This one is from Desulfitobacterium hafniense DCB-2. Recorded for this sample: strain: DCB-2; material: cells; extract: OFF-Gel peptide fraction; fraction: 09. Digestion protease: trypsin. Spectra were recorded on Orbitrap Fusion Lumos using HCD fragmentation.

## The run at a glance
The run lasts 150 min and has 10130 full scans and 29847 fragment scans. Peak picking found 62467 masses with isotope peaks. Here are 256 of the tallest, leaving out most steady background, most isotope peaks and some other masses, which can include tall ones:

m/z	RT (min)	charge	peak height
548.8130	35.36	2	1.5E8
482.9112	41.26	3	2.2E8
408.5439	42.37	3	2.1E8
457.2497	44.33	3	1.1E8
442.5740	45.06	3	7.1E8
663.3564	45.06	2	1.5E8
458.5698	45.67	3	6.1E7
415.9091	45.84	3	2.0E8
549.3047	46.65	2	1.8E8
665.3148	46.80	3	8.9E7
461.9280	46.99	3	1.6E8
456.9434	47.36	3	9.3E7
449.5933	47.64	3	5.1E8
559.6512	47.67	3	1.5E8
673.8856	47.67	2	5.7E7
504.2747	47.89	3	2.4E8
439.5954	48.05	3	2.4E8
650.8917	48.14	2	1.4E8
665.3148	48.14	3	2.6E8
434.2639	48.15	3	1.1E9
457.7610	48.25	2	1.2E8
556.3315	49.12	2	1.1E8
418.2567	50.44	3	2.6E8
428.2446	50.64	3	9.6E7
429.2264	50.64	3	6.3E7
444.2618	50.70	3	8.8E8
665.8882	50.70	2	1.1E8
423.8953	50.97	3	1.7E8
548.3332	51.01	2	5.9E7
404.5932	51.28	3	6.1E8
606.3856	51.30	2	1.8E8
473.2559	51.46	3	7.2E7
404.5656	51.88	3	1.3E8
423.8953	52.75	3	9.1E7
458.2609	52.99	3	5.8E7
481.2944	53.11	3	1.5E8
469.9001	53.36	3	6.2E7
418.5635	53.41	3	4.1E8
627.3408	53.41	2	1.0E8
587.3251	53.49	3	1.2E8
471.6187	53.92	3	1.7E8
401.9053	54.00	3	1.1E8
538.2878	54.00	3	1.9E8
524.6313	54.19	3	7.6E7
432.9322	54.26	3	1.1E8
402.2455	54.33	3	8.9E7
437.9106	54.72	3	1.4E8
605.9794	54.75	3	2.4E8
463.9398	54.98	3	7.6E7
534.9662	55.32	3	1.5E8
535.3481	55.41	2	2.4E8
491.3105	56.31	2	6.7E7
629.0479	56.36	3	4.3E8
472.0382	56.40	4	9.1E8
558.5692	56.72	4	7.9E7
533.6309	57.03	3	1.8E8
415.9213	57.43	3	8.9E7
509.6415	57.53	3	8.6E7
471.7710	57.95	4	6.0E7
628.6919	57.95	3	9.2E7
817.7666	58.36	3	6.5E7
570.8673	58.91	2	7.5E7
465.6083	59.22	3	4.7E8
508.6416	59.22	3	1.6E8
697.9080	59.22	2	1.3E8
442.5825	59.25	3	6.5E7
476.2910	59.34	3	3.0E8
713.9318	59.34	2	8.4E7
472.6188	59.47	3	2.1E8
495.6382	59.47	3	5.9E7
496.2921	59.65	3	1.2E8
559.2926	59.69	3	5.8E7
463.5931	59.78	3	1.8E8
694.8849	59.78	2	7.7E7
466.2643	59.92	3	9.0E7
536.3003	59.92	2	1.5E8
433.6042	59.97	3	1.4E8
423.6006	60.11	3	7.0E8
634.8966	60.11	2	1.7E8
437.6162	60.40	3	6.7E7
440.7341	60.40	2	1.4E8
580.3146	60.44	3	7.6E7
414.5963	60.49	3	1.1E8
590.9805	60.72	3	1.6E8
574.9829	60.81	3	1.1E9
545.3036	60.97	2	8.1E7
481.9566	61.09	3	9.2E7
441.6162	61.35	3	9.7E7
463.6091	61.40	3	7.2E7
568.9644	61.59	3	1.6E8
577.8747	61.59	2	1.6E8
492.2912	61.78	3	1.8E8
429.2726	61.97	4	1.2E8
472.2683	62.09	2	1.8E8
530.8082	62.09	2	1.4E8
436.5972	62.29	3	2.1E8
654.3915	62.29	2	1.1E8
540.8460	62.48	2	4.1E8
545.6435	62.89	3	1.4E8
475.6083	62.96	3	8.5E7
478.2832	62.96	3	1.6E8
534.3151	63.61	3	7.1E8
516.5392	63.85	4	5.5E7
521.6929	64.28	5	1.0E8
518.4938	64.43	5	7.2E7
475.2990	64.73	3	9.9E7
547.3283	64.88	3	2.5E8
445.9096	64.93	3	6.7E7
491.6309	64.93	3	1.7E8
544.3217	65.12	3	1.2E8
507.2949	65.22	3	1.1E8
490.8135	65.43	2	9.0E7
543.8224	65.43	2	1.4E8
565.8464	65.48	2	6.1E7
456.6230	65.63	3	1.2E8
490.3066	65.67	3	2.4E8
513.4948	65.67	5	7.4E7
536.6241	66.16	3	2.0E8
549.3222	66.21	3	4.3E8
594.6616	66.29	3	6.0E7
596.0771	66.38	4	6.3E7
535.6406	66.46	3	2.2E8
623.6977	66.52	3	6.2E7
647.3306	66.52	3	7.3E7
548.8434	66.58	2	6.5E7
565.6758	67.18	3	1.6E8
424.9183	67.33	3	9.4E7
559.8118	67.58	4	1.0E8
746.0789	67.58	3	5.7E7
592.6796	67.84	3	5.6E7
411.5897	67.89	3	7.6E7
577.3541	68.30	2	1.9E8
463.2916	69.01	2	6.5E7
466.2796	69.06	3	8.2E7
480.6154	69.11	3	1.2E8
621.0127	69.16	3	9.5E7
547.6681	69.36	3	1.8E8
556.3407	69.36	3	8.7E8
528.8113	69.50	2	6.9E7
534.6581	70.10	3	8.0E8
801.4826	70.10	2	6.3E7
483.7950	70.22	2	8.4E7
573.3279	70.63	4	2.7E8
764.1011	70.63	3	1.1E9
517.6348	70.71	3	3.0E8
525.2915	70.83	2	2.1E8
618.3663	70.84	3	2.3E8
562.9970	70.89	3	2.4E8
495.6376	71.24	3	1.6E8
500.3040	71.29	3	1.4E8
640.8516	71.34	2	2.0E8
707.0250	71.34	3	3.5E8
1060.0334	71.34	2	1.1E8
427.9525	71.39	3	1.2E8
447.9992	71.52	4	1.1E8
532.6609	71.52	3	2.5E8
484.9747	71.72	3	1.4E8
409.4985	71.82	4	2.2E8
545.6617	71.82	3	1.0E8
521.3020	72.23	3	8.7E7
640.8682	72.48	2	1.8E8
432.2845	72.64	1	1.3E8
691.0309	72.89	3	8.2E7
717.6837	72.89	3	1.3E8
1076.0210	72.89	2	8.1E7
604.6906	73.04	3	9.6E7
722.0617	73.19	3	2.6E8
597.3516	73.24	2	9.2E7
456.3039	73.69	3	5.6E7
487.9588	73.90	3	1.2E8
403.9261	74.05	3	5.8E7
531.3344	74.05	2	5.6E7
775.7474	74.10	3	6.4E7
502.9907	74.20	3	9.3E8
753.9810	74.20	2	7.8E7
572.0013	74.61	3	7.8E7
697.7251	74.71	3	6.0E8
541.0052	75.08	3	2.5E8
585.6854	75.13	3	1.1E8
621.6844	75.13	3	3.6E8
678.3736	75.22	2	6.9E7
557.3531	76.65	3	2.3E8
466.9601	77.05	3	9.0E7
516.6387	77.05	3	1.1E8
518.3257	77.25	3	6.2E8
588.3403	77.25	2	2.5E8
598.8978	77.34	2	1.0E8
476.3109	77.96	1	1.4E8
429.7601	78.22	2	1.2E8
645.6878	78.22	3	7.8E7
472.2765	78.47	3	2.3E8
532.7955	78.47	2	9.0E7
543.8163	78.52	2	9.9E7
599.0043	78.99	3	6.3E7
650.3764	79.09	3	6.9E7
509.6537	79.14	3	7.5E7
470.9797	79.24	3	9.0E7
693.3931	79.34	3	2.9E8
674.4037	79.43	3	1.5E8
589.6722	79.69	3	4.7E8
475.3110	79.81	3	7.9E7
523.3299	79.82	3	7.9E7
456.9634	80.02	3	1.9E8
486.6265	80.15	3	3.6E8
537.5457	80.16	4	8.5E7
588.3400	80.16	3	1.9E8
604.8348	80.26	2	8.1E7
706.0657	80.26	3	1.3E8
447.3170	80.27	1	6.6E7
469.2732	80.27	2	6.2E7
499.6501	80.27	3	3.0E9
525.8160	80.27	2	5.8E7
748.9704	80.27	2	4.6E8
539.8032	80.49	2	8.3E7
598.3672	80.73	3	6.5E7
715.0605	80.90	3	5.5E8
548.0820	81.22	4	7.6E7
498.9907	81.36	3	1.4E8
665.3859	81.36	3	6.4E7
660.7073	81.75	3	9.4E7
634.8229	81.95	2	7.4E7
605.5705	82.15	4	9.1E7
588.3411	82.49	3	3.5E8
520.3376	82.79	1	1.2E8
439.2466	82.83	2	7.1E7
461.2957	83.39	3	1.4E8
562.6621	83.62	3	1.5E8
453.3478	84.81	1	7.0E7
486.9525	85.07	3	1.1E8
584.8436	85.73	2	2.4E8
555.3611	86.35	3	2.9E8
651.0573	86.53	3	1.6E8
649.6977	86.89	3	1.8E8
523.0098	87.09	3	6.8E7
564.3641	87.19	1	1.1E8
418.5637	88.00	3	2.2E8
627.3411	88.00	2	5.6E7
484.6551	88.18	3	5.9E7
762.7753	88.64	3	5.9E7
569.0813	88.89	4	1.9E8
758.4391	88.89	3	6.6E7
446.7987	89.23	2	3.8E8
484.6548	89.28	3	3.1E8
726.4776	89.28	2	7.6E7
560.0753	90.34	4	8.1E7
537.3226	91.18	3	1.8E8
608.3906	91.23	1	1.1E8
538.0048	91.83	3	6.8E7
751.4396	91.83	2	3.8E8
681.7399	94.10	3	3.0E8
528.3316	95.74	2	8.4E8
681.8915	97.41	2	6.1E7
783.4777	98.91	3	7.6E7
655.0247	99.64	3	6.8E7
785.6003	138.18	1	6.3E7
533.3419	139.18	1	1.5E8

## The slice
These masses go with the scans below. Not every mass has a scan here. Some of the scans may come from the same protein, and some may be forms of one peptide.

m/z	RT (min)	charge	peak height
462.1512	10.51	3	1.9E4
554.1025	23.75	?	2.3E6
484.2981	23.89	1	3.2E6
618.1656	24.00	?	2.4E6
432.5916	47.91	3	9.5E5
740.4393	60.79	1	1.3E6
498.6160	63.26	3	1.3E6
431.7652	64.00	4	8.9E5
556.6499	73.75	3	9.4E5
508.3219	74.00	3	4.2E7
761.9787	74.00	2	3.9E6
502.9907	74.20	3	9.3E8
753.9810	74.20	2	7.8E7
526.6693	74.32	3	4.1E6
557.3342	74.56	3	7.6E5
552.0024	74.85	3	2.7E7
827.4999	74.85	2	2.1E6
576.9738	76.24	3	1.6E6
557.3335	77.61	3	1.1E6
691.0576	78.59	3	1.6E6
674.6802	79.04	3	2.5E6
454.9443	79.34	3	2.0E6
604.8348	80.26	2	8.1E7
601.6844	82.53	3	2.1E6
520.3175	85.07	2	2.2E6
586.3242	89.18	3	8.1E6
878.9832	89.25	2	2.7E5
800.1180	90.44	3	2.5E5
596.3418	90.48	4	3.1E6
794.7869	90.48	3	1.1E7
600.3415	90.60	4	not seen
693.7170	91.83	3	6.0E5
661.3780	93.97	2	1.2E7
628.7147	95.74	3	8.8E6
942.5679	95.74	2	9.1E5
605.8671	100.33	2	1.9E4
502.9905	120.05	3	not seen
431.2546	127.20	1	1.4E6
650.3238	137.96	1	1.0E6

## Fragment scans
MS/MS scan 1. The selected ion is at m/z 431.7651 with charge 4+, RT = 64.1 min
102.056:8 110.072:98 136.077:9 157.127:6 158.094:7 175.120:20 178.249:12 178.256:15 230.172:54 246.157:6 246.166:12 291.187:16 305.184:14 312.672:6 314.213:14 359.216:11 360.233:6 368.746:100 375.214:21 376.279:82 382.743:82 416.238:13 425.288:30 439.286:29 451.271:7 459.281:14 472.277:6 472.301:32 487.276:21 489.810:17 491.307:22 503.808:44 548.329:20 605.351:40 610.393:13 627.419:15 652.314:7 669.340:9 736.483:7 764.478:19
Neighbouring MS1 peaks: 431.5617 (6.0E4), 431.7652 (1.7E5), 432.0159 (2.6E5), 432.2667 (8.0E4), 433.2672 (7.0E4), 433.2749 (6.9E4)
Marked peaks:
102.056 immonium E
110.072 immonium H
230.172 tag ion
246.157 y2++
314.213 b3++
376.279 y1
382.743 b4++
439.286 b5++
472.277 y7-NH3++
491.307 y2
503.808 b6++
548.329 y3
605.351 y4
610.393 b3-NH3
627.419 b3
736.483 a4
764.478 b4
What it could be:
* (tmt)-RIQHIELGGDK(tmt) (high, 99%)
Source protein: Ferredoxin (Dhaf_4322, B8FUQ7)

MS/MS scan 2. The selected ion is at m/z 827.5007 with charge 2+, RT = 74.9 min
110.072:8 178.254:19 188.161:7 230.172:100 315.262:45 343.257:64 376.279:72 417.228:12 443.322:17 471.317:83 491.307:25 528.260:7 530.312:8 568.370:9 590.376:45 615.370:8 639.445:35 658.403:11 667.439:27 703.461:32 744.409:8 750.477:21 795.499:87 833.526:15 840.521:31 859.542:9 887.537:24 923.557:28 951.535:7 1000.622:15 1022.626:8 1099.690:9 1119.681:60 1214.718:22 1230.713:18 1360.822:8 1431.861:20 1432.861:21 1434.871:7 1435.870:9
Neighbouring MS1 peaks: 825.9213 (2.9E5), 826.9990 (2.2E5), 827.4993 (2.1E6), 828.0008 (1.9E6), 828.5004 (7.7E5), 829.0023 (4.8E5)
Marked peaks:
110.072 immonium H
230.172 tag ion
315.262 a1
343.257 b1
376.279 y1
443.322 a2
471.317 b2
491.307 y2
568.370 b3
590.376 y3
639.445 a4
667.439 b4
703.461 y4
750.477 b5-CH4SO
795.499 precursor-CH4SO++
840.521 y5
887.537 b6-CH4SO
923.557 y6-CH4SO
951.535 b6
1000.622 b7-CH4SO
1022.626 y7-CH4SO
1099.690 b8-CH4SO
1119.681 y8-CH4SO
1214.718 b9-CH4SO
What it could be:
* (tmt)-IQPVM(ox)HIVDK(tmt) (high, 99%)
Source protein: Peptidase T (pepT, B8G1J0)

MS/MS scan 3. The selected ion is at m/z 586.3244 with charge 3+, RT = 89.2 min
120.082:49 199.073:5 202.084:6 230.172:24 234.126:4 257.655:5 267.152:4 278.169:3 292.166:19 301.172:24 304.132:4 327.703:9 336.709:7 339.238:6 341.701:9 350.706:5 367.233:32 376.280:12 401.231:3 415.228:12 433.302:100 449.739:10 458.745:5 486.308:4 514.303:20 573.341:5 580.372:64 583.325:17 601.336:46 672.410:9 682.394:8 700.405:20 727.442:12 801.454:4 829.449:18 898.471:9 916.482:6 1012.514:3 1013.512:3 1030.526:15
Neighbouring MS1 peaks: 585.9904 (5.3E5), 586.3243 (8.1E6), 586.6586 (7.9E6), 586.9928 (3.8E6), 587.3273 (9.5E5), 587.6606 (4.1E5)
Marked peaks:
120.082 immonium F
202.084 internal SN
230.172 tag ion
257.655 b2++
292.166 b3-H2O++
301.172 b3++
339.238 a1
341.701 b4-H2O++
350.706 b4++
367.233 b1
376.280 y1
415.228 b5++
433.302 y2
449.739 b6-H2O++
458.745 b6++
486.308 a2
514.303 b2
573.341 a3
580.372 y3
583.325 b3-H2O
601.336 b3
672.410 a4
682.394 b4-H2O
700.405 b4
727.442 y4
801.454 a5
829.449 b5
898.471 b6-H2O
916.482 b6
1012.514 b7-H2O
1013.512 b7-H2O M+1
1030.526 b7
What it could be:
* (tmt)-HFSVESNFFGK(tmt) (high, 99%)
Source protein: Oligopeptide/dipeptide ABC transporter, ATPase subunit (Dhaf_0457, B8G201)

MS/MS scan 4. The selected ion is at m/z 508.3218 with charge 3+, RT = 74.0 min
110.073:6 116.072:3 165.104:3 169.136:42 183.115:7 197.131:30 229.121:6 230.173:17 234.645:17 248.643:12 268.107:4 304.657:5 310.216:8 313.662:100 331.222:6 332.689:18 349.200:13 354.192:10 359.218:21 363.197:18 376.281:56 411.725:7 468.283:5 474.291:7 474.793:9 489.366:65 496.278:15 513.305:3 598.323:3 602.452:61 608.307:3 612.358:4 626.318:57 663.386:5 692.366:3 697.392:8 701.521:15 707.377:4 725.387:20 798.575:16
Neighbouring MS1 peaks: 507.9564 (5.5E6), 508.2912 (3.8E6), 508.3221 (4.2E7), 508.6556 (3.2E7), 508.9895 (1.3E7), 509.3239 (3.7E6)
Marked peaks: none made
What it could be: no peptide assigned

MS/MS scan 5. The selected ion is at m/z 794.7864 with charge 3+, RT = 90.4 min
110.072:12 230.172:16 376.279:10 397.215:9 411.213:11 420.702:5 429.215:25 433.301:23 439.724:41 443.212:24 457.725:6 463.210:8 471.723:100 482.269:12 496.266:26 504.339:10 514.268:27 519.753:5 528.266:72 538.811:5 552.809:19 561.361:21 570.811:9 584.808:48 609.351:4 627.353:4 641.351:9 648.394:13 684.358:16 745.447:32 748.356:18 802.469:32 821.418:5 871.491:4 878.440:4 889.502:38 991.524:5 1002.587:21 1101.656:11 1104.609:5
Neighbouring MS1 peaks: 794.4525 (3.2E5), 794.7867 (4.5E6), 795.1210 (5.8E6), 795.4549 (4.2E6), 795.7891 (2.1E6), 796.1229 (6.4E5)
Marked peaks:
110.072 immonium H
230.172 tag ion
376.279 y1
433.301 y2
443.212 b5++
463.210 b6-NH3++
471.723 b6++
504.339 y3
519.753 b7-NH3++
528.266 b7++
561.361 y4
584.808 b8++
641.351 b9++
648.394 y5
684.358 b4-CH4SO
745.447 y6
748.356 b4
802.469 y7
821.418 b5-CH4SO
871.491 y8-H2O
878.440 b6-CH4SO
889.502 y8
991.524 b7-CH4SO
1002.587 y9
1101.656 y10
1104.609 b8-CH4SO
What it could be:
* (tmt)-M(ox)EQNHGLLIVLSGPSGAGK(tmt) (high, 99%)
Source protein: Guanylate kinase (gmk, Q24TX4)

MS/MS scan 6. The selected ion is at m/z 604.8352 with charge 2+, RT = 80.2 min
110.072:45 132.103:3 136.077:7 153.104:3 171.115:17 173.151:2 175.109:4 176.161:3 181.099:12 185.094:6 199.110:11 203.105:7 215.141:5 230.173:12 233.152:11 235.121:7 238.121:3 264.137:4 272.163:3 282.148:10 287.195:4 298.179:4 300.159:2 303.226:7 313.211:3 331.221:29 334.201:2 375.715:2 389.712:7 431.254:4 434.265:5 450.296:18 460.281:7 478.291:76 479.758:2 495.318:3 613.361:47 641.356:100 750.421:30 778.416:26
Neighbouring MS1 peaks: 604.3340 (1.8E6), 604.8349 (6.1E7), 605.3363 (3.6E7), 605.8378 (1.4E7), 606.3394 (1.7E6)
Marked peaks:
110.072 immonium H
132.103 y1
136.077 immonium Y
171.115 internal PT-CO
175.109 internal TT-CO
181.099 internal PT-H2O
185.094 internal TT-H2O
199.110 internal PT
203.105 internal TT
215.141 y2-H2O
230.173 tag ion
233.152 y2
235.121 internal HP
282.148 internal PTT-H2O
300.159 internal PTT
303.226 a1
331.221 b1
334.201 y3
389.712 b4++
431.254 y4
450.296 a2
460.281 b2-H2O
478.291 b2
479.758 b6-H2O++
613.361 a3
641.356 b3
750.421 a4
778.416 b4
What it could be:
* (tmt)-TFYHPTTL (high, 99%)
Source protein: CO dehydrogenase/acetyl-CoA synthase delta subunit, TIM barrel (Dhaf_2796, B8FXA1)

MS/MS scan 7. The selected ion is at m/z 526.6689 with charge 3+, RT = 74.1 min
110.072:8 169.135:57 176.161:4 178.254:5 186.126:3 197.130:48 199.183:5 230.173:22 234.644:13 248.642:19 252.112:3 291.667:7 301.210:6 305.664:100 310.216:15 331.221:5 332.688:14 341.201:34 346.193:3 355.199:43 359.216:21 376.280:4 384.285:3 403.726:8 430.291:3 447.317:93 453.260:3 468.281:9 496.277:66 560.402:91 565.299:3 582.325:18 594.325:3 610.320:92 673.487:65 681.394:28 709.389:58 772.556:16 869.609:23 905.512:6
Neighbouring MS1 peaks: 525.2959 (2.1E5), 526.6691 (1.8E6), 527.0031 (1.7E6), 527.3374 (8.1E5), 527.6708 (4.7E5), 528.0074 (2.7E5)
Marked peaks:
110.072 immonium H
169.135 internal VP-CO
197.130 internal VP
230.173 tag ion
248.642 b2++
252.112 internal HN
305.664 b3++
310.216 internal PVI
331.221 a1
346.193 b4-H2O++
355.199 b4++
359.216 b1
403.726 b5++
430.291 y2-NH3
447.317 y2
453.260 b6++
468.281 a2
496.277 b2
560.402 y3
582.325 a3
610.320 b3
673.487 y4
681.394 a4
709.389 b4
772.556 y5
869.609 y6
905.512 b6
What it could be:
* (tmt)-EHNVPVIIK(tmt)A (high, 99%)
Source protein: CO dehydrogenase/acetyl-CoA synthase delta subunit, TIM barrel (Dhaf_2796, B8FXA1)

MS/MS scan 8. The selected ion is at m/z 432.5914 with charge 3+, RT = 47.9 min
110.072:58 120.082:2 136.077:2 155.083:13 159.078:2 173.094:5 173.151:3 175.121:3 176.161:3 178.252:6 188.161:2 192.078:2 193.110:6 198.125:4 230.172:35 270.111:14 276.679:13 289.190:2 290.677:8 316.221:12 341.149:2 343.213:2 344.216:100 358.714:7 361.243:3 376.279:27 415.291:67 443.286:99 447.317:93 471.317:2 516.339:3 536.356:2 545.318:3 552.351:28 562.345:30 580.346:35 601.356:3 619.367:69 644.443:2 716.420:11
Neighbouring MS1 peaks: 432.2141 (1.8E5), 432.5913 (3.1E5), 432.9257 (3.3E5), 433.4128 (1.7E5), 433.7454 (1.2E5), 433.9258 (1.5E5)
Marked peaks:
110.072 immonium H
155.083 internal PG
230.172 tag ion
270.111 internal PGN(deam)
290.677 b3++
316.221 a1
341.149 internal PGN(deam)A
344.216 b1
358.714 y5++
376.279 y1
415.291 a2
443.286 b2
447.317 y2
545.318 y3-NH3
552.351 a3
562.345 y3
580.346 b3
601.356 y4-H2O
619.367 y4
716.420 y5
What it could be:
* (tmt)-NVHPGN(deam)AK(tmt) (high, 99%)
Source protein: Peptidase T (pepT, B8G1J0)

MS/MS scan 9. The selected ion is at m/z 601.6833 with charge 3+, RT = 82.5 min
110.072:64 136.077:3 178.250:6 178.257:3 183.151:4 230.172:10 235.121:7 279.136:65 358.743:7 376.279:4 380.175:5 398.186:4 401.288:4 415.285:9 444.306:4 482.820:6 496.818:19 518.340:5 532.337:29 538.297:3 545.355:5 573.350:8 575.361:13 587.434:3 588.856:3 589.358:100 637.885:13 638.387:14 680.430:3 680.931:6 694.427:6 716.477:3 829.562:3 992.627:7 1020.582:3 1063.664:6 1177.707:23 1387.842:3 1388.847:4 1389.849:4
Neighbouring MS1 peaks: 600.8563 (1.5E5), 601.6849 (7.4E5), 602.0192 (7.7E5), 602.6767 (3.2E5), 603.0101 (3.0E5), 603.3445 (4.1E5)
Marked peaks:
110.072 immonium H
136.077 immonium Y
230.172 tag ion
235.121 internal HP
279.136 y2
358.743 b2++
398.186 y3-H2O
415.285 b3++
496.818 b4++
532.337 b5++
587.434 b1
589.358 b6++
637.885 b7++
638.387 b7++ M+1
694.427 b8++
716.477 b2
829.562 b3
992.627 b4
1063.664 b5
1177.707 b6
1387.842 b8
1388.847 b8 M+1
1389.849 b8 M+2
What it could be:
* (tmt)-K(tmt)ELYANPLHPY (high, 99%)
Source protein: Oligopeptide/dipeptide ABC transporter, ATPase subunit (Dhaf_0457, B8G201)

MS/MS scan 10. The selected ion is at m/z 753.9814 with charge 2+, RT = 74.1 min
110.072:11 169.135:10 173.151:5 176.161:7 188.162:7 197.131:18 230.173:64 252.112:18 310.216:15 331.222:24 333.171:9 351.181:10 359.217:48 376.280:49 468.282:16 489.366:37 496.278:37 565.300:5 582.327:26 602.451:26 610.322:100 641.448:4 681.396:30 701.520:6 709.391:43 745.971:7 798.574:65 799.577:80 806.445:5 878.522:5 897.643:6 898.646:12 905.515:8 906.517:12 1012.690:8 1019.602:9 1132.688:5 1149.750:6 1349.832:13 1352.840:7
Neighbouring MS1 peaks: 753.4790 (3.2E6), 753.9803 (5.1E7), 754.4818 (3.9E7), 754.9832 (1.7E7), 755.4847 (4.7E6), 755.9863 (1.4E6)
Against scan 7, the neutral mass is about 71.04 Da lighter. Recurring here: scan 7's b1, b2, b3, b4 and b6. Shifted by that mass: scan 7's y2 to 376.280 (y1 here), y3 to 489.366 (y2 here), y4 to 602.451 (y3 here), y5 to 701.520 (y4 here), y6 to 798.574 (y5 here).
Marked peaks:
110.072 immonium H
169.135 internal VP-CO
197.131 internal VP
230.173 tag ion
252.112 internal HN
310.216 internal PVI
331.222 a1
351.181 internal HNV
359.217 b1
376.280 y1
468.282 a2
489.366 y2
496.278 b2
582.327 a3
602.451 y3
610.322 b3
681.396 a4
701.520 y4
709.391 b4
798.574 y5
806.445 b5
897.643 y6
905.515 b6
What it could be:
* (tmt)-EHNVPVIIK(tmt) (high, 99%)
Source protein: CO dehydrogenase/acetyl-CoA synthase delta subunit, TIM barrel (Dhaf_2796, B8FXA1)

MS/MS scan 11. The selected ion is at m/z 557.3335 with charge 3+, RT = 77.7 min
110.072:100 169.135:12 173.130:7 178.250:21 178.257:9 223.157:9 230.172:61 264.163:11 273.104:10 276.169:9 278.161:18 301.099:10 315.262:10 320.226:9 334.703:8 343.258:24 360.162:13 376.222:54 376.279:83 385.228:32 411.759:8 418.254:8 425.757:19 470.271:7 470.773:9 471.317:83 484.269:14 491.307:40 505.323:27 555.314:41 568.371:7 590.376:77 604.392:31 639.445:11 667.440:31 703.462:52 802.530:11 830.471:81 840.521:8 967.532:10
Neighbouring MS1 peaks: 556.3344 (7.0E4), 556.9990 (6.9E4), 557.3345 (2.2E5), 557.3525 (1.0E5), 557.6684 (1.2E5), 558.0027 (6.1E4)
Against scan 2, the neutral mass is about 15.99 Da heavier. Shared peaks include scan 2's b2, b3, b4, y1, y2, y3, y4 and y5. Moved by the same mass: scan 2's b6 to 967.532.
Marked peaks:
110.072 immonium H
230.172 tag ion
273.104 internal M(diox)H-CO
301.099 internal M(diox)H
315.262 a1
343.258 b1
360.162 internal PVM(diox)
376.279 y1
411.759 y5-H2O++
471.317 b2
484.269 b6++
491.307 y2
568.371 b3
590.376 y3
639.445 a4
667.440 b4
703.462 y4
830.471 b5
840.521 y5
967.532 b6
What it could be:
* (tmt)-IQPVM(diox)HIVDK(tmt) (fairly high, 90%)
Source protein: Peptidase T (pepT, B8G1J0)

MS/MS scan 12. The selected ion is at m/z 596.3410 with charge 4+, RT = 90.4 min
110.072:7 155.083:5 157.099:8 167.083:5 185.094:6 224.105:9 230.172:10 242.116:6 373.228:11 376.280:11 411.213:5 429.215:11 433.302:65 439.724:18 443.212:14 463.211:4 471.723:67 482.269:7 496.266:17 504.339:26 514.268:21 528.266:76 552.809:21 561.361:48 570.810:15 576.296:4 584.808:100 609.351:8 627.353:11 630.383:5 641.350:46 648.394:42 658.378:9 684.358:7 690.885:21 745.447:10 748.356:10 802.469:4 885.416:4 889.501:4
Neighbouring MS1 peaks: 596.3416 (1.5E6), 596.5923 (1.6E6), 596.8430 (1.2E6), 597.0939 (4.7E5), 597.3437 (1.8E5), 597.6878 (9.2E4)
Same neutral mass as scan 5, in a different charge state and at about the same time. The peaks in common include scan 5's y1, y2, y3, y4, y5, y6, y7 and y8.
Marked peaks:
110.072 immonium H
155.083 internal GP
157.099 internal PS-CO
167.083 internal PS-H2O
185.094 internal PS
224.105 internal SGP-H2O
230.172 tag ion
242.116 internal SGP
373.228 y6++
376.280 y1
433.302 y2
443.212 b5++
463.211 b6-NH3++
471.723 b6++
504.339 y3
528.266 b7++
561.361 y4
576.296 b8-NH3++
584.808 b8++
630.383 y5-H2O
641.350 b9++
648.394 y5
684.358 b4-CH4SO
690.885 b10++
745.447 y6
748.356 b4
802.469 y7
885.416 b5
889.501 y8
What it could be:
* (tmt)-M(ox)EQNHGLLIVLSGPSGAGK(tmt) (high, 99%)
Source protein: Guanylate kinase (gmk, Q24TX4)

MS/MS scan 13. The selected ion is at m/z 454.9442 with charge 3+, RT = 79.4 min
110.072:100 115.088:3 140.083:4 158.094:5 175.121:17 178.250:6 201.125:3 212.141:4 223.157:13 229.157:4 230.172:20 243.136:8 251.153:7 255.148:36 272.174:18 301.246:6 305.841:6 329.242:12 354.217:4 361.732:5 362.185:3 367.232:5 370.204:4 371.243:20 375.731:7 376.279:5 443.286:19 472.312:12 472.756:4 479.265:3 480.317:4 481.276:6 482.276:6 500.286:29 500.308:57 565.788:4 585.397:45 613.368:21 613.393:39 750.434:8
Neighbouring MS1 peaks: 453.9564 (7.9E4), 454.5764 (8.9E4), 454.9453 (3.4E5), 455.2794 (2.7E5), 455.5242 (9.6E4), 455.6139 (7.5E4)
Marked peaks:
110.072 immonium H
158.094 y1-NH3
175.121 y1
223.157 internal LH-CO
230.172 tag ion
243.136 internal IE
251.153 internal LH
255.148 y2-NH3
272.174 y2
301.246 a1
329.242 b1
354.217 y3-NH3
371.243 y3
375.731 b5++
443.286 b2
472.312 a3
479.265 internal HIEV
482.276 y4-H2O
500.286 y4
500.308 b3
585.397 a4
613.368 y5
613.393 b4
750.434 y6
What it could be:
* (tmt)-VNGLHIEVPR (high, 99%)
Source protein: Aminotransferase class IV (Dhaf_4442, B8FVP5)

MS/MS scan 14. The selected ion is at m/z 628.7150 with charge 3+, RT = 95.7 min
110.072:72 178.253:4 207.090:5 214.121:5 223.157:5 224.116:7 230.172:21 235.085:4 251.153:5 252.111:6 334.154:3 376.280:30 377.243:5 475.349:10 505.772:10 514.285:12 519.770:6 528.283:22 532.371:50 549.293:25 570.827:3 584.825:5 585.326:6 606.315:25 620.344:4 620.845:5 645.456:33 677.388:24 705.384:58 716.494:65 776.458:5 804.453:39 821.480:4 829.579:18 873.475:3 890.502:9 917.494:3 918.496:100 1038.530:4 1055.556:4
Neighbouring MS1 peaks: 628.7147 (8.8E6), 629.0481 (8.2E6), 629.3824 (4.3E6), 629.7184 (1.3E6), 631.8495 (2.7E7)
Marked peaks:
110.072 immonium H
214.121 internal VN
223.157 internal HL-CO
224.116 internal NH-CO
230.172 tag ion
251.153 internal HL
252.111 internal NH
376.280 y1
377.243 b1
475.349 y2
519.770 b8-NH3++
528.283 b8++
532.371 y3
549.293 b3
584.825 b9++
585.326 b9++ M+1
606.315 b4
620.344 b10++
620.845 b10++ M+1
645.456 y4
677.388 a5
705.384 b5
716.494 y5
776.458 a6
804.453 b6
829.579 y6
890.502 a7
918.496 b7
1038.530 b8-NH3
1055.556 b8
What it could be:
* (tmt)-FGDGVVNHLALGVK(tmt) (high, 99%)
Source protein: Glyoxalase/bleomycin resistance protein/dioxygenase (Dhaf_1334, B8G272)

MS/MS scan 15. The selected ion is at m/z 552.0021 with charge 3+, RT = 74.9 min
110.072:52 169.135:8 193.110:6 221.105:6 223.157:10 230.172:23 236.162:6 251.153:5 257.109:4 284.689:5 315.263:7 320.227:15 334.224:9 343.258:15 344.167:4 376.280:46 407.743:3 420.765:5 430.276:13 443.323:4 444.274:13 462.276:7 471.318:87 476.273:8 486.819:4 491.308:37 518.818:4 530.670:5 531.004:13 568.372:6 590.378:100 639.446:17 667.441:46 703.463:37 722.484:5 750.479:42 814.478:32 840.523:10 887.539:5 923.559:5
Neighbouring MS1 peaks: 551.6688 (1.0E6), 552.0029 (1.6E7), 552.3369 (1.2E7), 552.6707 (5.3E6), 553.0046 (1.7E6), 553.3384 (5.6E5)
Same neutral mass as scan 2, in a different charge state and at about the same time. Shared peaks include that scan's b2, b3, b4, y1, y2, y3, y4 and y5.
Marked peaks:
110.072 immonium H
223.157 internal HI-CO
230.172 tag ion
251.153 internal HI
315.263 a1
343.258 b1
344.167 internal PVM(ox)
376.280 y1
420.765 y5++
443.323 a2
471.318 b2
476.273 b6++
491.308 y2
530.670 precursor-CH4SO+++
568.372 b3
590.378 y3
639.446 a4
667.441 b4
703.463 y4
750.479 b5-CH4SO
814.478 b5
840.523 y5
887.539 b6-CH4SO
923.559 y6-CH4SO
What it could be:
* (tmt)-IQPVM(ox)HIVDK(tmt) (high, 99%)
Source protein: Peptidase T (pepT, B8G1J0)

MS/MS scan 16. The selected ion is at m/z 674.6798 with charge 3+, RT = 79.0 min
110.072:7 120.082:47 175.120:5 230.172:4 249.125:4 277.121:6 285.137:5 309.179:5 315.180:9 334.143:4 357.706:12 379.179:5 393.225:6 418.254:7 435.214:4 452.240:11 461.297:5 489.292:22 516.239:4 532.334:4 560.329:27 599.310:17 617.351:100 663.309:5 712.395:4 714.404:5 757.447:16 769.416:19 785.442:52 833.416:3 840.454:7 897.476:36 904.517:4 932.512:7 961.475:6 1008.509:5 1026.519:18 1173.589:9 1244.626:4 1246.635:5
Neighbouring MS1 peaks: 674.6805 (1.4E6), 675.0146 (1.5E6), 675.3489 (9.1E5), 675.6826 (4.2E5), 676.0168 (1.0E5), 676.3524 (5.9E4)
Marked peaks:
110.072 immonium H
120.082 immonium F
175.120 y1
230.172 tag ion
249.125 internal FE-CO
277.121 internal FE
285.137 internal FH
315.180 y3-CH4SO
334.143 internal FEG
379.179 y3
418.254 b2
452.240 y4-CH4SO
461.297 a3
489.292 b3
516.239 y4
532.334 a4
560.329 b4
599.310 y5-CH4SO
617.351 b5
663.309 y5
712.395 y6-CH4SO
714.404 b6
757.447 a7
769.416 y7-CH4SO
785.442 b7
833.416 y7
840.454 y8-CH4SO
897.476 y9-CH4SO
904.517 a8
932.512 b8
961.475 y9
1026.519 y10-CH4SO
1173.589 y11-CH4SO
1244.626 y12-CH4SO
1246.635 b12
What it could be:
* (tmt)-STAAGPAFEGAGIFHGM(ox)R (high, 98%)
Source protein: Ferredoxin (Dhaf_4322, B8FUQ7)

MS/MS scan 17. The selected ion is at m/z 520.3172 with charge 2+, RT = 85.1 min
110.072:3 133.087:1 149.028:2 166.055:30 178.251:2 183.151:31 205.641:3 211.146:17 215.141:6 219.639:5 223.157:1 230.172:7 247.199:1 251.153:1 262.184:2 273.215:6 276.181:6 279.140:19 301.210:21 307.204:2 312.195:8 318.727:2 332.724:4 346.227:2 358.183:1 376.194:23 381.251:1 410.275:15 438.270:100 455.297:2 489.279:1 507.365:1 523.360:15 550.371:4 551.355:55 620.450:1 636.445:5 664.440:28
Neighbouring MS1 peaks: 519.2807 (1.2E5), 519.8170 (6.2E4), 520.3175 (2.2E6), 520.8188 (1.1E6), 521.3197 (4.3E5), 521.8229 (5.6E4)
Marked peaks:
110.072 immonium H
166.055 y1
183.151 internal LP-CO
211.146 internal LP
215.141 y2-CH4SO
223.157 internal HI-CO
230.172 tag ion
251.153 internal HI
273.215 a1
279.140 y2
301.210 b1
312.195 y3-CH4SO
332.724 b4++
358.183 y3-H2O
376.194 y3
381.251 b5++
410.275 a2
438.270 b2
489.279 y4
523.360 a3
551.355 b3
636.445 a4
664.440 b4
What it could be:
* (tmt)-AHILPLM(ox) (high, 99%)
Source protein: CO dehydrogenase/acetyl-CoA synthase delta subunit, TIM barrel (Dhaf_2796, B8FXA1)

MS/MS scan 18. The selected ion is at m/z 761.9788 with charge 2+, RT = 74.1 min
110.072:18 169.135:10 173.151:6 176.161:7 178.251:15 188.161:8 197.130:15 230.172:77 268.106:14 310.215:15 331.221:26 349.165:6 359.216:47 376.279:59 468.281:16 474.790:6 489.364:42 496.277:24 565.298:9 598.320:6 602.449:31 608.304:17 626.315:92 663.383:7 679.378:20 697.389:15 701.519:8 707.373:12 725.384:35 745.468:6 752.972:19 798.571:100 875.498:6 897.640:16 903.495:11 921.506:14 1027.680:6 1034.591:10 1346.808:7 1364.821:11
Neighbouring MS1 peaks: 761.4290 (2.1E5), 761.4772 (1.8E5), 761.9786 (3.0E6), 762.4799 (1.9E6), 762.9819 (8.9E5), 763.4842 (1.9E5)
Marked peaks: none made
What it could be: not identified

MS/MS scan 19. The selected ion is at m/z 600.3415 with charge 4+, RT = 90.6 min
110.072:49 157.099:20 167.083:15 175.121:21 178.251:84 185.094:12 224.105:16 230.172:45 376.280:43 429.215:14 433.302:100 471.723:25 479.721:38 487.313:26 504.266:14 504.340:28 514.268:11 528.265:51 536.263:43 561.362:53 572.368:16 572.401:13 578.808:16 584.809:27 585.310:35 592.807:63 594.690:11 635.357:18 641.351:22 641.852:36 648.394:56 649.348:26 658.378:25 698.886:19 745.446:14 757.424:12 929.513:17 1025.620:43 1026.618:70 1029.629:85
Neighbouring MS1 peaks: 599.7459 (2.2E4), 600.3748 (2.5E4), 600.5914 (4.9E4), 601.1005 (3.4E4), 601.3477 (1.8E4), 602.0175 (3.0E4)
Relative to scan 5, the neutral mass is about 16.00 Da heavier. Shared peaks include scan 5's y1, y2, y3, y4, y5 and y6. Shifted by that mass, divided by the ion's charge: that scan's b6++ to 479.721, b7++ to 536.263, b8++ to 592.807, b9++ to 649.348.
Marked peaks:
110.072 immonium H
157.099 internal PS-CO
167.083 internal PS-H2O
185.094 internal PS
230.172 tag ion
376.280 y1
433.302 y2
479.721 b6++
487.313 y3-NH3
504.340 y3
536.263 b7++
561.362 y4
592.807 b8++
648.394 y5
649.348 b9++
698.886 b10++
745.446 y6
What it could be:
* (tmt)-M(ox)EQNH(ox)GLLIVLSGPSGAGK(tmt) (medium, 65%)
Source protein: Guanylate kinase (gmk, Q24TX4), if the peptide is right

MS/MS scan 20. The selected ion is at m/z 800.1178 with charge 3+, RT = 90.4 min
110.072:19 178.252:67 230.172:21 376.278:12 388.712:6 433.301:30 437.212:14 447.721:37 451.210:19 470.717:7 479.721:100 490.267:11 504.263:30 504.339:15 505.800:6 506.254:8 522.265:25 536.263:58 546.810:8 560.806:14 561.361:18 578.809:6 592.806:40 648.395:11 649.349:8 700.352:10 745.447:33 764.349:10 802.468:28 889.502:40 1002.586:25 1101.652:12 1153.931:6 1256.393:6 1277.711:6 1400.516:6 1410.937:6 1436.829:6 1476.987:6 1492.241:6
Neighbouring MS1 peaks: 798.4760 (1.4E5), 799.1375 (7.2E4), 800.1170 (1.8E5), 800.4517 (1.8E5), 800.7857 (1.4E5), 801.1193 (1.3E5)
Compared with scan 5, the neutral mass is about 15.99 Da heavier. The peaks in common include that scan's y3, y4, y5, y6, y7, y8, y9 and y10. Moved by the same mass, divided by the ion's charge: that scan's b4 to 764.349, b5++ to 451.210, b6++ to 479.721, b7++ to 536.263, b8++ to 592.806.
Marked peaks:
110.072 immonium H
230.172 tag ion
376.278 y1
433.301 y2
451.210 b5++
470.717 b6-H2O++
479.721 b6++
504.339 y3
536.263 b7++
561.361 y4
592.806 b8++
648.395 y5
649.349 b9++
745.447 y6
764.349 b4
802.468 y7
889.502 y8
1002.586 y9
1101.652 y10
What it could be:
* (tmt)-M(diox)EQNHGLLIVLSGPSGAGK(tmt) (fairly high, 85%)
Source protein: Guanylate kinase (gmk, Q24TX4)

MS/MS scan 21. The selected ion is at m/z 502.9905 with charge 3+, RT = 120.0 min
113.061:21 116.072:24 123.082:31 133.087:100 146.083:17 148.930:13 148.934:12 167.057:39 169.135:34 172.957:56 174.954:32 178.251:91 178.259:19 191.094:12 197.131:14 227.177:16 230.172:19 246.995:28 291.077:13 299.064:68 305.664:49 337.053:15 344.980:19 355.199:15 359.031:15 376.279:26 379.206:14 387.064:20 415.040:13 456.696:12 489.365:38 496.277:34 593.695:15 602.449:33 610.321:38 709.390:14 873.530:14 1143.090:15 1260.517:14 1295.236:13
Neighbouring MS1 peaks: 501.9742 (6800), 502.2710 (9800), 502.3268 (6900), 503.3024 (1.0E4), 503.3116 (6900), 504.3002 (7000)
The same neutral mass as scan 10, in a different charge state, but 46 min later. The peaks in common include scan 10's b2, b3, b4, y1, y2 and y3.
Marked peaks:
230.172 tag ion
305.664 b3++
355.199 b4++
376.279 y1
489.365 y2
496.277 b2
602.449 y3
610.321 b3
709.390 b4
What it could be:
* (tmt)-EHNVPVIIK(tmt) (high, 99%)
Source protein: CO dehydrogenase/acetyl-CoA synthase delta subunit, TIM barrel (Dhaf_2796, B8FXA1)

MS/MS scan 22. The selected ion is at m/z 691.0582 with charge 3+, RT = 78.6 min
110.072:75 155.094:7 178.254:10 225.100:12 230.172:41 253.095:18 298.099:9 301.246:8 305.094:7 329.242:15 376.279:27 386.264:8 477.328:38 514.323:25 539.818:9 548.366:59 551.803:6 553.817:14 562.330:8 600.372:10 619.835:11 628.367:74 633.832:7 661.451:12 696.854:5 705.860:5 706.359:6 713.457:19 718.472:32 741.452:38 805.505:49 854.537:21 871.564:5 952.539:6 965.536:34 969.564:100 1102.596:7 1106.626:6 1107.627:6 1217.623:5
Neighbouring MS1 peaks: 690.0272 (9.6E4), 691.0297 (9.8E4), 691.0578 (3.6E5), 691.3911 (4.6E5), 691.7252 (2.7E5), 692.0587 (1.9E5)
Marked peaks:
110.072 immonium H
225.100 internal DH-CO
230.172 tag ion
253.095 internal DH
298.099 internal HC(cam)
301.246 a1
305.094 internal C(cam)SG
329.242 b1
376.279 y1
386.264 b2
477.328 y2
514.323 b3
548.366 y3
551.803 y8++
553.817 b8++
600.372 a4
628.367 b4
633.832 b9++
661.451 y4
696.854 b11-H2O++
705.860 b11++
706.359 b11++ M+1
713.457 a5
718.472 y5
741.452 b5
805.505 y6
854.537 b6
952.539 b7-NH3
965.536 y7
969.564 b7
1102.596 y8
1106.626 b8
1107.627 b8 M+1
1217.623 y9
What it could be:
* (tmt)-VGQNILDHC(cam)SGIATK(tmt) (high, 99%)
Source protein: Putative pyrophosphorylase ModD (Dhaf_2229, B8FSQ1)

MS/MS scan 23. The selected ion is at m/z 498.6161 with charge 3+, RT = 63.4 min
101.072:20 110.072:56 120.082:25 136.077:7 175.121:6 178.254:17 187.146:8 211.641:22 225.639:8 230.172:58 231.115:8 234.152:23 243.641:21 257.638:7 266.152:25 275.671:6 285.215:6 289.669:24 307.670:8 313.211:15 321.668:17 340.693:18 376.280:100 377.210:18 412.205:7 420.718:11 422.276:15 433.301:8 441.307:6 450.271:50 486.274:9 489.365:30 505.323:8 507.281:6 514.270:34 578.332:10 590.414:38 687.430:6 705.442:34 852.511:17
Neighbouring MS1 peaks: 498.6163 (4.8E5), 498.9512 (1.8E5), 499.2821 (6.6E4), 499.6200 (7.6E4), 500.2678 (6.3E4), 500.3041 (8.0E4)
Marked peaks:
101.072 immonium Q
110.072 immonium H
120.082 immonium F
230.172 tag ion
257.638 b2++
321.668 b3++
376.280 y1
377.210 b1
450.271 b2-CH4SO
486.274 a2
489.365 y2
514.270 b2
578.332 b3-CH4SO
590.414 y3
687.430 y4-H2O
705.442 y4
852.511 y5
What it could be:
* (tmt)-M(ox)HQFDTIK(tmt) (high, 99%)
Source protein: Peptidase dimerisation domain protein (Dhaf_2961, B8FYR1)

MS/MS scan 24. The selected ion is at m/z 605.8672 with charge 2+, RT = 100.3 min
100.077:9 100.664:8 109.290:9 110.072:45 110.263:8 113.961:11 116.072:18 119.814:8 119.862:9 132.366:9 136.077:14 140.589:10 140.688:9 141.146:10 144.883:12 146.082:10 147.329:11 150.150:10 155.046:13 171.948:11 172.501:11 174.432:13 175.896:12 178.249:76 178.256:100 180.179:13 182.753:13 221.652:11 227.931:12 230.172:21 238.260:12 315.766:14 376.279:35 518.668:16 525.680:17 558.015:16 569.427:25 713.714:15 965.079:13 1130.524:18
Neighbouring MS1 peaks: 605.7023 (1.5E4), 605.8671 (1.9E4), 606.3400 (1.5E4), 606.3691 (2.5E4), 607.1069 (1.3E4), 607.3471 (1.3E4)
Marked peaks: none made
What it could be: no peptide assigned

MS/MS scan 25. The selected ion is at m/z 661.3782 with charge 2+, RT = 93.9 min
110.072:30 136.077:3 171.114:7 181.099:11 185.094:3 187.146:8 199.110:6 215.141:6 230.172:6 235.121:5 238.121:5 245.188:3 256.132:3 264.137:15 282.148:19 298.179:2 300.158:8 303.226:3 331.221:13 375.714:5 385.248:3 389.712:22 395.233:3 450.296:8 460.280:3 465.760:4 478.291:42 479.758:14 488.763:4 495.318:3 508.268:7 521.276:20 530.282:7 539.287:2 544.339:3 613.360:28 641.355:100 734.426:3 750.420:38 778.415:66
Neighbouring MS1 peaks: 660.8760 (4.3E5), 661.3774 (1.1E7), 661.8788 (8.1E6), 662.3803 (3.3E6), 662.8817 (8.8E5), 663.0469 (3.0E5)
Against scan 6, this peptide measures about 113.09 Da heavier. Recurring here: scan 6's b1, b2, b3, b4 and b4++. Shifted by that mass: scan 6's y1 to 245.188 (y2 here), y4 to 544.339 (y5 here).
Marked peaks:
110.072 immonium H
136.077 immonium Y
171.114 internal PT-CO
181.099 internal PT-H2O
187.146 internal TL-CO
199.110 internal PT
215.141 internal TL
230.172 tag ion
235.121 internal HP
245.188 y2
282.148 internal PTT-H2O
300.158 internal PTT
303.226 a1
331.221 b1
389.712 b4++
450.296 a2
460.280 b2-H2O
478.291 b2
479.758 b6-H2O++
488.763 b6++
530.282 b7-H2O++
539.287 b7++
544.339 y5
613.360 a3
641.355 b3
750.420 a4
778.415 b4
What it could be:
* (tmt)-TFYHPTTLL (high, 98%)
Source protein: CO dehydrogenase/acetyl-CoA synthase delta subunit, TIM barrel (Dhaf_2796, B8FXA1)

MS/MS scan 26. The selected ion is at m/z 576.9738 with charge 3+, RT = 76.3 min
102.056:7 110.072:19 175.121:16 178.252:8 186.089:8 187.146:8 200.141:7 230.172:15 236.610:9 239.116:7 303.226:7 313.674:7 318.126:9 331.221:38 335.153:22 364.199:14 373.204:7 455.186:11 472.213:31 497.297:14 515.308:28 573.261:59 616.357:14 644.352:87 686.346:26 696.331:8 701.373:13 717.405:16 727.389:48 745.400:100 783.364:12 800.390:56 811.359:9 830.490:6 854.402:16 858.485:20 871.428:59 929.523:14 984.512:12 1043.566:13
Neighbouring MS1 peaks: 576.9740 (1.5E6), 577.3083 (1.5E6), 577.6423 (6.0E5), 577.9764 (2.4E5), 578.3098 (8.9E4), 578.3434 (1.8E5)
Marked peaks:
110.072 immonium H
175.121 y1
186.089 internal AN
230.172 tag ion
236.610 y3++
239.116 internal TH
303.226 a1
318.126 y2-NH3
331.221 b1
335.153 y2
455.186 y3-NH3
472.213 y3
497.297 b3-H2O
515.308 b3
573.261 y4
616.357 a4
644.352 b4
686.346 y5
717.405 a5
727.389 b5-H2O
745.400 b5
783.364 y6-NH3
800.390 y6
830.490 a6
854.402 y7-NH3
858.485 b6
871.428 y7
929.523 b7
984.512 y8
1043.566 b8
What it could be:
* (tmt)-TPSQ(deam)TLANLTHC(cam)R (high, 99%)
Source protein: CO dehydrogenase/acetyl-CoA synthase delta subunit, TIM barrel (Dhaf_2796, B8FXA1)

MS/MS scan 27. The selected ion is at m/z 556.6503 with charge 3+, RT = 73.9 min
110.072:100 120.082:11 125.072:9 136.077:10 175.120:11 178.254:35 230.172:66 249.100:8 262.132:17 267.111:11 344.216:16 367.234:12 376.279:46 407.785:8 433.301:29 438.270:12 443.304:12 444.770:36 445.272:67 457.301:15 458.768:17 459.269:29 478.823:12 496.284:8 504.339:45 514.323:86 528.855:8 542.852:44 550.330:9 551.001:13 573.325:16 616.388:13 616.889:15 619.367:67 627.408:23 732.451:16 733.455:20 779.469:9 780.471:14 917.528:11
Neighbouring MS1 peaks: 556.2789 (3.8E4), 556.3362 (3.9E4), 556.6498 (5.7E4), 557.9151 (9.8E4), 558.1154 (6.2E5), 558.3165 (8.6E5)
Marked peaks: none made
What it could be: no reliable match

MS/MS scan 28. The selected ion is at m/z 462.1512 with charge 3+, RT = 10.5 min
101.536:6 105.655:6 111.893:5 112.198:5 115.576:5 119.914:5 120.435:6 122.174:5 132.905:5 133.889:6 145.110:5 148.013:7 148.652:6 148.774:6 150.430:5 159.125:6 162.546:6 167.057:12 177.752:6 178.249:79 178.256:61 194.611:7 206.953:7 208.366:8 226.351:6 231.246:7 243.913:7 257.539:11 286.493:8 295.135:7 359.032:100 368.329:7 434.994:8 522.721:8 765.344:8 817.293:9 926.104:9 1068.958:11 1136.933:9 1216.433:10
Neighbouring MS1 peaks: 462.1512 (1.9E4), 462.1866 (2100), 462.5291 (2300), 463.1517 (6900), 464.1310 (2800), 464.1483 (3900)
Marked peaks: none made
What it could be: unassigned

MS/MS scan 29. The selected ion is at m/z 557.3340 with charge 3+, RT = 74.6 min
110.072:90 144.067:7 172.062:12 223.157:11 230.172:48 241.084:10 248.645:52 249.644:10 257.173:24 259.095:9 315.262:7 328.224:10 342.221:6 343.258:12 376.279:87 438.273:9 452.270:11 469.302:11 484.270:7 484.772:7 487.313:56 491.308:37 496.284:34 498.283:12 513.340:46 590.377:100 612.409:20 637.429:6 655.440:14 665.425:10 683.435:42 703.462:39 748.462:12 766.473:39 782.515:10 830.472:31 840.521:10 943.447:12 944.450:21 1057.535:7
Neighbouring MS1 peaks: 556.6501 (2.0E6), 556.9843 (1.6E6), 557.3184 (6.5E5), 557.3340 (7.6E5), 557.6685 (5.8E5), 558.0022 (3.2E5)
Marked peaks: none made
What it could be: unassigned

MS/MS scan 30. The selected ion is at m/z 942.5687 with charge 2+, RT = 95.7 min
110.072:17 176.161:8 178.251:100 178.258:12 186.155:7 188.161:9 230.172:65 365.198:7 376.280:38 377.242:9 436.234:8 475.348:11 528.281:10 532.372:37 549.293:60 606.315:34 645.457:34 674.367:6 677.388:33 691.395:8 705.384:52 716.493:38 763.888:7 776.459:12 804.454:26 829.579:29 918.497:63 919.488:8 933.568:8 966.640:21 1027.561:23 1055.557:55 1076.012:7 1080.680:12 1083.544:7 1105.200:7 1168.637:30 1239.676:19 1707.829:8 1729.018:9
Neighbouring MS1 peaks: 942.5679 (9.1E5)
The same neutral mass as scan 14, in a different charge state and at about the same time. The peaks in common include that scan's b8, b8++, y1, y2, y3, y4, y5 and y6.
Marked peaks:
110.072 immonium H
230.172 tag ion
365.198 internal NHL
376.280 y1
377.242 b1
436.234 internal NHLA
475.348 y2
528.281 b8++
532.372 y3
549.293 b3
606.315 b4
645.457 y4
677.388 a5
705.384 b5
716.493 y5
776.459 a6
804.454 b6
829.579 y6
918.497 b7
933.568 precursor-H2O++
966.640 y7
1027.561 a8
1055.557 b8
1080.680 y8
1168.637 b9
1239.676 b10
What it could be:
* (tmt)-FGDGVVNHLALGVK(tmt) (high, 99%)
Source protein: Glyoxalase/bleomycin resistance protein/dioxygenase (Dhaf_1334, B8G272)

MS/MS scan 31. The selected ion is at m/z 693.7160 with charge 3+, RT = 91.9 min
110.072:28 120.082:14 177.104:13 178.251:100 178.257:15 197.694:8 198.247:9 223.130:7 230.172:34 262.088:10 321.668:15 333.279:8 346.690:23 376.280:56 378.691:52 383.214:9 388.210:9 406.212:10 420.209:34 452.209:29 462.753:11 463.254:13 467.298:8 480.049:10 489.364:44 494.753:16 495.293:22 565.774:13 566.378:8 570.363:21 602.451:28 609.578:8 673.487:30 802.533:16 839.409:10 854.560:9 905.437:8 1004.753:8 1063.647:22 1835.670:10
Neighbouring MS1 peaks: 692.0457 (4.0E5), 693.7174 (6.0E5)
Marked peaks:
110.072 immonium H
120.082 immonium F
230.172 tag ion
262.088 internal M(ox)N
321.668 b3++
376.280 y1
378.691 b4++
452.209 b5++
467.298 a2
489.364 y2
495.293 b2
565.774 b8++
602.451 y3
673.487 y4
802.533 y5
839.409 b5-CH4SO
1063.647 y8
What it could be:
* (tmt)-QHM(ox)NM(ox)IGGFEALLK(tmt) (high, 99%)
Source protein: Putative pyrophosphorylase ModD (Dhaf_2229, B8FSQ1)

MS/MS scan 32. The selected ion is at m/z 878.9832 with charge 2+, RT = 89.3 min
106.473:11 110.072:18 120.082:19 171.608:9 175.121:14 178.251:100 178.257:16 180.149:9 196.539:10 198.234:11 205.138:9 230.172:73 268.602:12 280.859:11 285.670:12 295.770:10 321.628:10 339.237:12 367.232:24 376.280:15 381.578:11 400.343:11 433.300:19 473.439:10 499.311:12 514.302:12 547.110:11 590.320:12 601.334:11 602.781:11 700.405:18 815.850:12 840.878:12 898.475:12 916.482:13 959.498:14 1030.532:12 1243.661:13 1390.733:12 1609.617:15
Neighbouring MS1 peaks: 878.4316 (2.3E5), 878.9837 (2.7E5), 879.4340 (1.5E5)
The same neutral mass as scan 3, at another charge and at about the same time. Recurring here: that scan's b1, b2, b3, b4, b6, b7, y1 and y2.
Marked peaks:
110.072 immonium H
120.082 immonium F
230.172 tag ion
339.237 a1
367.232 b1
376.280 y1
433.300 y2
514.302 b2
601.334 b3
700.405 b4
898.475 b6-H2O
916.482 b6
1030.532 b7
1243.661 y9
1390.733 y10
What it could be:
* (tmt)-HFSVESNFFGK(tmt) (high, 99%)
Source protein: Oligopeptide/dipeptide ABC transporter, ATPase subunit (Dhaf_0457, B8G201)

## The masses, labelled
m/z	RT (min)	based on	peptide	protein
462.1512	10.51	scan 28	unassigned	-
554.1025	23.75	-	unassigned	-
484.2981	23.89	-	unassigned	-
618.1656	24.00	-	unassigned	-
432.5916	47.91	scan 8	(tmt)-NVHPGN(deam)AK(tmt)	pepT
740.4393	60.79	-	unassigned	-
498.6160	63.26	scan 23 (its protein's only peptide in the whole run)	(tmt)-M(ox)HQFDTIK(tmt)	Peptidase dimerisation domain protein (B8FYR1) (rests on one peptide)
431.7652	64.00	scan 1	(tmt)-RIQHIELGGDK(tmt)	Ferredoxin (B8FUQ7)
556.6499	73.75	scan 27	unassigned	-
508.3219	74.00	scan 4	unassigned	-
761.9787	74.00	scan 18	unassigned	-
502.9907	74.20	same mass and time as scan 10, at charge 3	(tmt)-EHNVPVIIK(tmt)	CO dehydrogenase/acetyl-CoA synthase delta subunit, TIM barrel (B8FXA1)
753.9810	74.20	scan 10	(tmt)-EHNVPVIIK(tmt)	CO dehydrogenase/acetyl-CoA synthase delta subunit, TIM barrel (B8FXA1)
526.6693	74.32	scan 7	(tmt)-EHNVPVIIK(tmt)A	CO dehydrogenase/acetyl-CoA synthase delta subunit, TIM barrel (B8FXA1)
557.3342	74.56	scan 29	unassigned	-
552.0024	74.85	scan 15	(tmt)-IQPVM(ox)HIVDK(tmt)	pepT
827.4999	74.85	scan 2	(tmt)-IQPVM(ox)HIVDK(tmt)	pepT
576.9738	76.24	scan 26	(tmt)-TPSQ(deam)TLANLTHC(cam)R	CO dehydrogenase/acetyl-CoA synthase delta subunit, TIM barrel (B8FXA1)
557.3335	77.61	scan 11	(tmt)-IQPVM(diox)HIVDK(tmt)	pepT
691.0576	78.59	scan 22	(tmt)-VGQNILDHC(cam)SGIATK(tmt)	Putative pyrophosphorylase ModD (B8FSQ1)
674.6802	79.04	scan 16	(tmt)-STAAGPAFEGAGIFHGM(ox)R	Ferredoxin (B8FUQ7)
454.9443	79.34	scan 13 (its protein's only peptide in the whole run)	(tmt)-VNGLHIEVPR	Aminotransferase class IV (B8FVP5) (rests on one peptide)
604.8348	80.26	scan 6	(tmt)-TFYHPTTL	CO dehydrogenase/acetyl-CoA synthase delta subunit, TIM barrel (B8FXA1)
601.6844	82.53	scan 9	(tmt)-K(tmt)ELYANPLHPY	Oligopeptide/dipeptide ABC transporter, ATPase subunit (B8G201)
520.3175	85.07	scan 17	(tmt)-AHILPLM(ox)	CO dehydrogenase/acetyl-CoA synthase delta subunit, TIM barrel (B8FXA1)
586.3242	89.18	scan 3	(tmt)-HFSVESNFFGK(tmt)	Oligopeptide/dipeptide ABC transporter, ATPase subunit (B8G201)
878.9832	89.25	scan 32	(tmt)-HFSVESNFFGK(tmt)	Oligopeptide/dipeptide ABC transporter, ATPase subunit (B8G201)
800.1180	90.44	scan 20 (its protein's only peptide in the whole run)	(tmt)-M(diox)EQNHGLLIVLSGPSGAGK(tmt)	gmk (rests on one peptide)
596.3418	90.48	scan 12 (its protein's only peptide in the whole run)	(tmt)-M(ox)EQNHGLLIVLSGPSGAGK(tmt)	gmk (rests on one peptide)
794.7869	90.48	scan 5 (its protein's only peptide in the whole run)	(tmt)-M(ox)EQNHGLLIVLSGPSGAGK(tmt)	gmk (rests on one peptide)
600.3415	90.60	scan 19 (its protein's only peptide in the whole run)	(tmt)-M(ox)EQNH(ox)GLLIVLSGPSGAGK(tmt) (uncertain)	gmk, if the peptide is right (rests on one peptide)
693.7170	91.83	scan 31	(tmt)-QHM(ox)NM(ox)IGGFEALLK(tmt)	Putative pyrophosphorylase ModD (B8FSQ1)
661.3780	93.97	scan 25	(tmt)-TFYHPTTLL	CO dehydrogenase/acetyl-CoA synthase delta subunit, TIM barrel (B8FXA1)
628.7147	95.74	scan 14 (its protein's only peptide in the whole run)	(tmt)-FGDGVVNHLALGVK(tmt)	Glyoxalase/bleomycin resistance protein/dioxygenase (B8G272) (rests on one peptide)
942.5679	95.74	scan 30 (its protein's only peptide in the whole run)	(tmt)-FGDGVVNHLALGVK(tmt)	Glyoxalase/bleomycin resistance protein/dioxygenase (B8G272) (rests on one peptide)
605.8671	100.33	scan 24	unassigned	-
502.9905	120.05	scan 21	(tmt)-EHNVPVIIK(tmt)	CO dehydrogenase/acetyl-CoA synthase delta subunit, TIM barrel (B8FXA1)
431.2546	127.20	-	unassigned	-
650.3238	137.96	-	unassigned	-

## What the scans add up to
- Scans 1 and 16: 2 peptides of Ferredoxin (Dhaf_4322, B8FUQ7). These scans cover residues 379-396 and 585-595 of its 611 residues.
- Scans 2, 8, 11 and 15: 2 peptides of Peptidase T (pepT, B8G1J0). These scans cover residues 222-229 and 326-335 of its 410 residues.
- Scans 3, 9 and 32: 2 peptides of Oligopeptide/dipeptide ABC transporter, ATPase subunit (Dhaf_0457, B8G201). These scans cover residues 13-23 and 240-250 of its 321 residues.
- Scans 6, 7, 10, 17, 21, 25 and 26: 6 peptides of CO dehydrogenase/acetyl-CoA synthase delta subunit, TIM barrel (Dhaf_2796, B8FXA1). These scans cover residues 84-92, 196-205, 234-246 and 296-302 of its 440 residues.
- Scans 22 and 31: 2 peptides of Putative pyrophosphorylase ModD (Dhaf_2229, B8FSQ1). These scans cover residues 95-109 and 165-178 of its 285 residues.